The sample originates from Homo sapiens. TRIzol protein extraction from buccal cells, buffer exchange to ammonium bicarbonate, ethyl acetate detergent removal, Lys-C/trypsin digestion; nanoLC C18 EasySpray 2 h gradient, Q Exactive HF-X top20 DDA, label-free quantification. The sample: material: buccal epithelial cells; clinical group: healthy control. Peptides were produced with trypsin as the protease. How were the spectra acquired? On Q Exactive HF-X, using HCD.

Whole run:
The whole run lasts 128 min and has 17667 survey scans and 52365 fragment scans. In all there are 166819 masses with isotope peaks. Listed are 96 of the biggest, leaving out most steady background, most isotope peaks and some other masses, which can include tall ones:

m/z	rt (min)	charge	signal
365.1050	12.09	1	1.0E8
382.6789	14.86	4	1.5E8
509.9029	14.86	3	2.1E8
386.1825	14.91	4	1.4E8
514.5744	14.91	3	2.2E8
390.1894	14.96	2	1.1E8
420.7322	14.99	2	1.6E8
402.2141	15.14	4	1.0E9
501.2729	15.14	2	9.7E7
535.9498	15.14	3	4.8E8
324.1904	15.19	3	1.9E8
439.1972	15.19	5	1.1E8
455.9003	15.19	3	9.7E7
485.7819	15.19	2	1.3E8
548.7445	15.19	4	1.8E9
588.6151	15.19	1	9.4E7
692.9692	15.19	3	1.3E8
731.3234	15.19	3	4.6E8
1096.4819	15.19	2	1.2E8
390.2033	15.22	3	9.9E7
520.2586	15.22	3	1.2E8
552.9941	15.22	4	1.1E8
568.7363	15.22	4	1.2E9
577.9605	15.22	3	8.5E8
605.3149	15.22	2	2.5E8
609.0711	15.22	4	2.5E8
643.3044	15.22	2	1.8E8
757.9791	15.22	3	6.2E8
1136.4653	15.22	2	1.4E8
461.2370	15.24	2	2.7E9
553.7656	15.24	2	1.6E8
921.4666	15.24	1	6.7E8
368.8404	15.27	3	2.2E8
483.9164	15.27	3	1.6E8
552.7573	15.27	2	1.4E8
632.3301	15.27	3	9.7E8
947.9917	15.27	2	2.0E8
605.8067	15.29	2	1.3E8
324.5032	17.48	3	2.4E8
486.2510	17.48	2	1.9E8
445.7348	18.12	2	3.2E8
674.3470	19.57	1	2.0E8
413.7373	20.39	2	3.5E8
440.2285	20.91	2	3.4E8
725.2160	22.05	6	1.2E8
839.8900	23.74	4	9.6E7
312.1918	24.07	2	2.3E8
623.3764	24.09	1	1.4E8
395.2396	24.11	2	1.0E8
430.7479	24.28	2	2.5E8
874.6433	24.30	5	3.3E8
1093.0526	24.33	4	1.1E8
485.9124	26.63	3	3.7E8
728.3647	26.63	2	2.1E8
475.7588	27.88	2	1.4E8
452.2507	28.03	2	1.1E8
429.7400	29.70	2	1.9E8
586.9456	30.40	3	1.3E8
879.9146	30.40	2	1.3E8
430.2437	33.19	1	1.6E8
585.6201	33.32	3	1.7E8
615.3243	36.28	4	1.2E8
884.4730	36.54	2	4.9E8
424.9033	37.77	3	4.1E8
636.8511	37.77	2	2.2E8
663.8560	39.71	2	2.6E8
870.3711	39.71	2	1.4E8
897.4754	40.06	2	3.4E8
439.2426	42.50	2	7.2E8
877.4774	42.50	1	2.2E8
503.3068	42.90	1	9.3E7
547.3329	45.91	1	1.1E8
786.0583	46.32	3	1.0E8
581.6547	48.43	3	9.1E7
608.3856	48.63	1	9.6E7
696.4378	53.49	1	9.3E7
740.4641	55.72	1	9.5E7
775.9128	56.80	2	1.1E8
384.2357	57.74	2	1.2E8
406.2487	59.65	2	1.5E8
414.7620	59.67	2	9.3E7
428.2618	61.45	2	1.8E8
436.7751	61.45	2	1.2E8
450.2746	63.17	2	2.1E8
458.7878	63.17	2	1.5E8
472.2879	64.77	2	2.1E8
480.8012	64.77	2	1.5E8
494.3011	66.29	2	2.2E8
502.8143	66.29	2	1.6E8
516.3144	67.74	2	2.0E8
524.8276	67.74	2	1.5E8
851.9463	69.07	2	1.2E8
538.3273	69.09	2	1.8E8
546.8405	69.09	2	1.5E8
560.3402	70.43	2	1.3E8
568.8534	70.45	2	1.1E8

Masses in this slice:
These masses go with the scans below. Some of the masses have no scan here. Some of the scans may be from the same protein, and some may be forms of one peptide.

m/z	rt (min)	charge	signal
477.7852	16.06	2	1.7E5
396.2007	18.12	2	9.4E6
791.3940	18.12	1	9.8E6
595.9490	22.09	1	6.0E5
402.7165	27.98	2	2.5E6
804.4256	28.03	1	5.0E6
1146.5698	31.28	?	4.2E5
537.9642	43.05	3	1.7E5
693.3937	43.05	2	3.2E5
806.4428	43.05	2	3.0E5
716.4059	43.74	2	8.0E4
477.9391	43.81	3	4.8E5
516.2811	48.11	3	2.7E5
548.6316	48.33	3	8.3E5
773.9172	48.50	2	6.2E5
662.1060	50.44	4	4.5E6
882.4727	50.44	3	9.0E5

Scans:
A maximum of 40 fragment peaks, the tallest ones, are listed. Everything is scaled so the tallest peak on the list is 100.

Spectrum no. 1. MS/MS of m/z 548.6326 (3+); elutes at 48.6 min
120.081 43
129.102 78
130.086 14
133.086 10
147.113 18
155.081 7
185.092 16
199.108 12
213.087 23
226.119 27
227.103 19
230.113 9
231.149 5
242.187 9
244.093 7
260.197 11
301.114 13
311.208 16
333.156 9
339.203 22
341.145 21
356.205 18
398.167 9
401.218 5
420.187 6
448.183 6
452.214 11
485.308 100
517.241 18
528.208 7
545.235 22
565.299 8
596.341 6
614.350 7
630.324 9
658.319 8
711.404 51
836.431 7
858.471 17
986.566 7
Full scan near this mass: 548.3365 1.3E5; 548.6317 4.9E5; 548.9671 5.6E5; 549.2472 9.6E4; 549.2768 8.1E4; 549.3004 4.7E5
Match: PDQGFIKFPEPGAIK (secure, 99%)
Annotation: 147.113 y1, 260.197 y2, 485.308 y5, 614.350 y6, 711.404 y7, 356.205 y7++, 858.471 y8, 986.566 y9, 213.087 b2, 341.145 b3, 398.167 b4, 545.235 b5, 658.319 b6, 129.102 y1-H2O, 130.086 y1-NH3, 242.187 y2-H2O, 596.341 y6-H2O, 528.208 b5-NH3, 185.092 a2, 517.241 a5, 630.324 a6, 155.081 internal PG, 199.108 internal PE-CO, 226.119 internal PGA, 227.103 internal PE, 244.093 internal DQ, 301.114 internal DQG, 333.156 internal QGF, 339.203 internal PGAI, 448.183 internal DQGF, 452.214 internal PEPGA, 565.299 internal PEPGAI, 120.081 imm. F

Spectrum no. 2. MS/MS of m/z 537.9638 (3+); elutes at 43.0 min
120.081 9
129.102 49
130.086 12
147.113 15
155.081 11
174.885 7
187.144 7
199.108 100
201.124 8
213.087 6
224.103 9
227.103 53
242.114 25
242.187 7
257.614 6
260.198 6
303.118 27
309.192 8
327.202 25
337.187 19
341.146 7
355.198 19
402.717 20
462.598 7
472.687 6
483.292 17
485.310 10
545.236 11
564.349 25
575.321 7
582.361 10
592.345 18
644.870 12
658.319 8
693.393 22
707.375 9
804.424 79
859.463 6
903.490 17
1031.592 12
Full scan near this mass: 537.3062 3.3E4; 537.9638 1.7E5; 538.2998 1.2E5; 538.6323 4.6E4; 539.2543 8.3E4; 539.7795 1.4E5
Match: PEPGSIKVPDQGFIK (secure, 99%)
Annotation: 147.113 y1, 260.198 y2, 592.345 y5, 707.375 y6, 804.424 y7, 402.717 y7++, 903.490 y8, 1031.592 y9, 644.870 y12++, 693.393 y13++, 462.598 y13+++, 227.103 b2, 355.198 b7++, 129.102 y1-H2O, 130.086 y1-NH3, 242.187 y2-H2O, 575.321 y5-NH3, 199.108 a2, 155.081 internal PG, 201.124 internal SI, 213.087 internal PD, 224.103 internal PGS-H2O, 242.114 internal PGS, 341.146 internal PDQ, 483.292 internal PGSIK, 545.236 internal PDQGF, 582.361 internal PGSIKV, 658.319 internal PDQGFI, 120.081 imm. F

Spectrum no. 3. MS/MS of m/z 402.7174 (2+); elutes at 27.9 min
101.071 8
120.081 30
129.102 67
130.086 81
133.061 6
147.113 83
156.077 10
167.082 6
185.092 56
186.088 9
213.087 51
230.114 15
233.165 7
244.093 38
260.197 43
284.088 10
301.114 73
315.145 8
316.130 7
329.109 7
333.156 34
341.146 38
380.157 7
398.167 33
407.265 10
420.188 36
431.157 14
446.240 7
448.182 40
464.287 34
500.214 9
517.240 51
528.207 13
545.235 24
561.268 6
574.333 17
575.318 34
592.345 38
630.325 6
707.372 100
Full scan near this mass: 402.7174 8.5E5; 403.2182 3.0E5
Compared with scan 2, this peptide measures about 807.45 Da lighter. The peaks in common include that scan's y1, y2, y5 and y6.
Match: PDQGFIK (secure, 99%)
Annotation: 147.113 y1, 260.197 y2, 407.265 y3, 464.287 y4, 592.345 y5, 707.372 y6, 213.087 b2, 341.146 b3, 398.167 b4, 545.235 b5, 129.102 y1-H2O, 130.086 y1-NH3, 575.318 y5-NH3, 380.157 b4-H2O, 528.207 b5-NH3, 185.092 a2, 517.240 a5, 186.088 internal QG, 244.093 internal DQ, 301.114 internal DQG, 333.156 internal QGF, 446.240 internal QGFI, 448.182 internal DQGF, 101.071 imm. Q, 120.081 imm. F

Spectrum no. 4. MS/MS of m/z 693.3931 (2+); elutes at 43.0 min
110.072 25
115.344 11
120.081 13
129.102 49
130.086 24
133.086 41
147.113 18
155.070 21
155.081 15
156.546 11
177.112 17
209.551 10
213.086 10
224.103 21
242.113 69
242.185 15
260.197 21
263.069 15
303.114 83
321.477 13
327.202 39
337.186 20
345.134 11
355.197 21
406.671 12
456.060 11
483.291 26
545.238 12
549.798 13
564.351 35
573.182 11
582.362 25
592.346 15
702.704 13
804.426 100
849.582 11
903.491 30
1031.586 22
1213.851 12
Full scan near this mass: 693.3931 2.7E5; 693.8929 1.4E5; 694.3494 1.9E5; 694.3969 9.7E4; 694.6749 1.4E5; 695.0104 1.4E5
Relative to scan 2, this peptide measures about 226.10 Da lighter. The two peak together, so the shorter may have broken off the longer in the ion source. The peaks in common include scan 2's y1, y2, y5, y7, y8 and y9.
Match: PGSIKVPDQGFIK (secure, 99%)
Annotation: 147.113 y1, 260.197 y2, 592.346 y5, 804.426 y7, 903.491 y8, 1031.586 y9, 155.081 b2, 242.113 b3, 355.197 b4, 483.291 b5, 582.362 b6, 129.102 y1-H2O, 130.086 y1-NH3, 242.185 y2-H2O, 224.103 b3-H2O, 337.186 b4-H2O, 564.351 b6-H2O, 327.202 a4, 213.086 internal PD, 545.238 internal PDQGF, 120.081 imm. F

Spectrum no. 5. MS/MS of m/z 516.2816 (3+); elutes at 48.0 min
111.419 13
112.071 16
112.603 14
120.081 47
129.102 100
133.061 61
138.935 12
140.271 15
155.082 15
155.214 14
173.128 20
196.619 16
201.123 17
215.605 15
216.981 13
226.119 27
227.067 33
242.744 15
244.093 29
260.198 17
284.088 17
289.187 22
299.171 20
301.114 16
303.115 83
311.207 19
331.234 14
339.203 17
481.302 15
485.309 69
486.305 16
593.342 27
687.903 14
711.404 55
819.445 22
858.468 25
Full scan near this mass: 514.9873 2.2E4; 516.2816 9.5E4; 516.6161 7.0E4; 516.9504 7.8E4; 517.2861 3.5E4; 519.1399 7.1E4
Against scan 1, the neutral mass is about 97.05 Da lighter. Recurring here: that scan's y2, y5, y7 and y8. Moved by the same mass: scan 1's b3 to 244.093 (b2 here), b4 to 301.114 (b3 here).
Match: DQGFIKFPEPGAIK (secure, 99%)
Annotation: 260.198 y2, 331.234 y3, 485.309 y5, 711.404 y7, 858.468 y8, 244.093 b2, 301.114 b3, 129.102 y1-H2O, 227.067 b2-NH3, 284.088 b3-NH3, 226.119 internal PGA, 339.203 internal PGAI, 486.305 internal IKFP, 120.081 imm. F

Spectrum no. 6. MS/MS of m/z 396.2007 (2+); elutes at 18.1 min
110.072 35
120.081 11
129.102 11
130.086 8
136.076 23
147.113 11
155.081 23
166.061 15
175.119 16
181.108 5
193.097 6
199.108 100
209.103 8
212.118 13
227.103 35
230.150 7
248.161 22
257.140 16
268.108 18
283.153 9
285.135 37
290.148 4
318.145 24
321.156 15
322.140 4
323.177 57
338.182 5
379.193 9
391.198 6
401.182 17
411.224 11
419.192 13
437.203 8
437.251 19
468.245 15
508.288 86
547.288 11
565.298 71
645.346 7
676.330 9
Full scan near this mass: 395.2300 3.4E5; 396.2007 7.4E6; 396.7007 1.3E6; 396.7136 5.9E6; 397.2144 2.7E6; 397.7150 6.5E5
Match: PEPGYTK (secure, 99%)
Annotation: 147.113 y1, 248.161 y2, 411.224 y3, 468.245 y4, 565.298 y5, 283.153 y5++, 227.103 b2, 129.102 y1-H2O, 130.086 y1-NH3, 230.150 y2-H2O, 547.288 y5-H2O, 676.330 y6-H2O, 199.108 a2, 155.081 internal PG, 318.145 internal PGY, 322.140 internal GYT, 419.192 internal PGYT, 136.076 imm. Y

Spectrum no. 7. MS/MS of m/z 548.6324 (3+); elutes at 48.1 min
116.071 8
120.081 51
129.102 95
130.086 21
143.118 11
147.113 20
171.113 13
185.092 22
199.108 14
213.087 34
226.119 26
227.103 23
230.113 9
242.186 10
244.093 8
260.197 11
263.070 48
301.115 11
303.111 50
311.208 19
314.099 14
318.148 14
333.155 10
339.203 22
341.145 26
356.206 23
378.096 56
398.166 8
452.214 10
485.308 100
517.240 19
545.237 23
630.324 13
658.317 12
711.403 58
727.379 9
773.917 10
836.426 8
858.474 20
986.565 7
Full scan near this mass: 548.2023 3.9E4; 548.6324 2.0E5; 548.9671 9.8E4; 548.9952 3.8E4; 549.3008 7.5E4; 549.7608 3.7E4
The same precursor as scan 1. The peaks in common include scan 1's b6, y1, y2, y5, y7, y7++, y8 and y9.
Match: PDQGFIKFPEPGAIK (secure, 99%)
Annotation: 147.113 y1, 260.197 y2, 485.308 y5, 711.403 y7, 356.206 y7++, 858.474 y8, 986.565 y9, 773.917 y14++, 213.087 b2, 341.145 b3, 398.166 b4, 545.237 b5, 658.317 b6, 129.102 y1-H2O, 130.086 y1-NH3, 242.186 y2-H2O, 185.092 a2, 517.240 a5, 630.324 a6, 199.108 internal PE-CO, 226.119 internal PGA, 227.103 internal PE, 244.093 internal DQ, 301.115 internal DQG, 333.155 internal QGF, 339.203 internal PGAI, 452.214 internal PEPGA, 120.081 imm. F

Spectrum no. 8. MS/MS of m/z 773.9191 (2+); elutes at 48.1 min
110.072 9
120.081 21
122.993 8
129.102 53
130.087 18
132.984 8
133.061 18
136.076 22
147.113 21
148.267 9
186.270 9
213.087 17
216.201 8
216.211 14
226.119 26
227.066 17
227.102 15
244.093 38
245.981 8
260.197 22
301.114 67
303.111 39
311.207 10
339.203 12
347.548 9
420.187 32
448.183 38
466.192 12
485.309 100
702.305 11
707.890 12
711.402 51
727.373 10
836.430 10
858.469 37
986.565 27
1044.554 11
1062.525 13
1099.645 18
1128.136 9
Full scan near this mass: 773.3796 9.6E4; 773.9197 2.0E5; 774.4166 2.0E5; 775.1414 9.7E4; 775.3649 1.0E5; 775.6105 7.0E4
Same neutral mass as scan 5, in a different charge state and at about the same time. Recurring here: that scan's b2, b3, y2, y5, y7 and y8.
Match: DQGFIKFPEPGAIK (secure, 99%)
Annotation: 147.113 y1, 260.197 y2, 485.309 y5, 711.402 y7, 858.469 y8, 986.565 y9, 1099.645 y10, 244.093 b2, 301.114 b3, 448.183 b4, 836.430 b7, 1062.525 b9, 129.102 y1-H2O, 130.087 y1-NH3, 707.890 y13-NH3++, 227.066 b2-NH3, 420.187 a4, 226.119 internal PGA, 227.102 internal PE, 339.203 internal PGAI, 120.081 imm. F

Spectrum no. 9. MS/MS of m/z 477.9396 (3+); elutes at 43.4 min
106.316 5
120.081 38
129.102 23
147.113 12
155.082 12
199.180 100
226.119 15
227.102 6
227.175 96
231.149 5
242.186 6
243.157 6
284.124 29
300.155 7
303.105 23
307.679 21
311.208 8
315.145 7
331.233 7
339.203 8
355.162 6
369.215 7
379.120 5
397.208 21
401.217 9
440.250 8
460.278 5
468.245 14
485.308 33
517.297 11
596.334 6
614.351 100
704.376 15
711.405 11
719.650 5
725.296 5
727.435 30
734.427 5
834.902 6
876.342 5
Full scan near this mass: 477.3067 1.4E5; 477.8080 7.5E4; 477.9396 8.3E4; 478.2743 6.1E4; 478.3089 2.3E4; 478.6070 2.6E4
Against scan 5, the neutral mass is about 115.03 Da lighter. Shared peaks include that scan's y3, y5 and y7.
Match: QGFIKFPEPGAIK (probable, 90%)
Annotation: 147.113 y1, 331.233 y3, 485.308 y5, 243.157 y5++, 614.351 y6, 307.679 y6++, 711.405 y7, 129.102 y1-H2O, 242.186 y2-H2O, 596.334 y6-H2O, 315.145 b3-H2O, 704.376 b6-NH3, 401.217 b7-NH3++, 226.119 internal PGA, 284.124 internal EPG, 339.203 internal PGAI, 355.162 internal EPGA, 120.081 imm. F

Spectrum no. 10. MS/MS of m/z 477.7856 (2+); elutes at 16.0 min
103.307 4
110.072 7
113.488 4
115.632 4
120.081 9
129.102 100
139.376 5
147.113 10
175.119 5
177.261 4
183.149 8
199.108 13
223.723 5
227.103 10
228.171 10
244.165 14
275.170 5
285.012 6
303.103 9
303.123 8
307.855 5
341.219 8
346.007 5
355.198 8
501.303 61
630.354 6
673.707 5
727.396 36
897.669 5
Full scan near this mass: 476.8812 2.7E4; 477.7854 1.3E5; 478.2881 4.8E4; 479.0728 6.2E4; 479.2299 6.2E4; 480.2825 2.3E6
Match: KVPEPGSIK (secure, 99%)
Annotation: 147.113 y1, 501.303 y5, 727.396 y7, 228.171 b2, 129.102 y1-H2O, 355.198 y7-H2O++

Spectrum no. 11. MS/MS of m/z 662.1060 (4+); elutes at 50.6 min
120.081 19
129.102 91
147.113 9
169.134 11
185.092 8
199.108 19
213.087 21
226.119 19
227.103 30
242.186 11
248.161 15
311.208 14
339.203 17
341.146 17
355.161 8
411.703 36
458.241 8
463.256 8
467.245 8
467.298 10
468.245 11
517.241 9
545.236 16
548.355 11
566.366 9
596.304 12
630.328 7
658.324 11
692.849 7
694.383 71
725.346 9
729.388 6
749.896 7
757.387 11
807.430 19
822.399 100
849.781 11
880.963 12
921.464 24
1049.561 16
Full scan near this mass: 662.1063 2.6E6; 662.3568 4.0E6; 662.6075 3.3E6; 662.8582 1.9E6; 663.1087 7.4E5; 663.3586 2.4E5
Match: VPDQGFIKFPEPGAIKVPEQGYTK (secure, 99%)
Annotation: 147.113 y1, 248.161 y2, 468.245 y4, 596.304 y5, 725.346 y6, 822.399 y7, 411.703 y7++, 921.464 y8, 1049.561 y9, 694.383 y13++, 463.256 y13+++, 807.430 y15++, 880.963 y16++, 757.387 b7, 129.102 y1-H2O, 749.896 y14-H2O++, 169.134 a2, 729.388 a7, 185.092 internal PD-CO, 199.108 internal PE-CO, 213.087 internal PD, 226.119 internal PGA, 227.103 internal PE, 242.186 internal IK, 339.203 internal PGAI, 341.146 internal PDQ, 355.161 internal PEQ, 467.298 internal PGAIK, 545.236 internal PDQGF, 566.366 internal PGAIKV, 658.324 internal PDQGFI, 120.081 imm. F

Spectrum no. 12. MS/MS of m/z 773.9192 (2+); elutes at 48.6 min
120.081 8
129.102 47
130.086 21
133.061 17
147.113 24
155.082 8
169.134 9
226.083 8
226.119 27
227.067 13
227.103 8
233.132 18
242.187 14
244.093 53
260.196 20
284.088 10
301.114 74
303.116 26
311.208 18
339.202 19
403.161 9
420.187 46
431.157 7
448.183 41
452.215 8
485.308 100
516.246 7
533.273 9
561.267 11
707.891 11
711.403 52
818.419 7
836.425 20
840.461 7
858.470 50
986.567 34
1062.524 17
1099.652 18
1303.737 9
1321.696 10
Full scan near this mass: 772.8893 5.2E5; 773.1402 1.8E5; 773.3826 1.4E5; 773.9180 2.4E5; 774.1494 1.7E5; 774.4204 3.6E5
The same precursor as scan 8. The peaks in common include that scan's b9, y1, y2, y5, y7, y8, y9 and y10.
Match: DQGFIKFPEPGAIK (secure, 99%)
Annotation: 147.113 y1, 260.196 y2, 485.308 y5, 711.403 y7, 858.470 y8, 986.567 y9, 1099.652 y10, 1303.737 y12, 244.093 b2, 301.114 b3, 448.183 b4, 561.267 b5, 836.425 b7, 1062.524 b9, 129.102 y1-H2O, 130.086 y1-NH3, 242.187 y2-H2O, 840.461 y8-H2O, 707.891 y13-NH3++, 226.083 b2-H2O, 227.067 b2-NH3, 284.088 b3-NH3, 431.157 b4-NH3, 818.419 b7-H2O, 420.187 a4, 533.273 a5, 155.082 internal PG, 226.119 internal PGA, 227.103 internal PE, 339.202 internal PGAI, 452.215 internal PEPGA, 120.081 imm. F

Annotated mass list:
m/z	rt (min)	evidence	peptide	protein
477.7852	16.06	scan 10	KVPEPGSIK	SPRR3
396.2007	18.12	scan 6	PEPGYTK	SPRR3
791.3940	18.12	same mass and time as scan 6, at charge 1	PEPGYTK	SPRR3
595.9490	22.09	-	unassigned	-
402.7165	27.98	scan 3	PDQGFIK	SPRR3
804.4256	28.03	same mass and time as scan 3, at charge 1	PDQGFIK	SPRR3
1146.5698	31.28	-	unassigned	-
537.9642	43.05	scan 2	PEPGSIKVPDQGFIK	SPRR3
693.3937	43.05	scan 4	PGSIKVPDQGFIK	SPRR3
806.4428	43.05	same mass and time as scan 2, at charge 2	PEPGSIKVPDQGFIK	SPRR3
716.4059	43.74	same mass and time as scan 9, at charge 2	QGFIKFPEPGAIK	SPRR3
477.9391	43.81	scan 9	QGFIKFPEPGAIK	SPRR3
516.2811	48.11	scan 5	DQGFIKFPEPGAIK	SPRR3
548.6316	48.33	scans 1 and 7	PDQGFIKFPEPGAIK	SPRR3
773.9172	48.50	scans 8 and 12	DQGFIKFPEPGAIK	SPRR3
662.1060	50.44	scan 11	VPDQGFIKFPEPGAIKVPEQGYTK	SPRR3
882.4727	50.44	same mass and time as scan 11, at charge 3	VPDQGFIKFPEPGAIKVPEQGYTK	SPRR3

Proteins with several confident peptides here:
- Scans 1, 2, 3, 4, 5, 6, 7, 8, 9, 10, 11 and 12: 9 peptides of Small proline-rich protein 3 (SPRR3, Q9UBC9). These scans cover residues 102-140 of its 169 residues.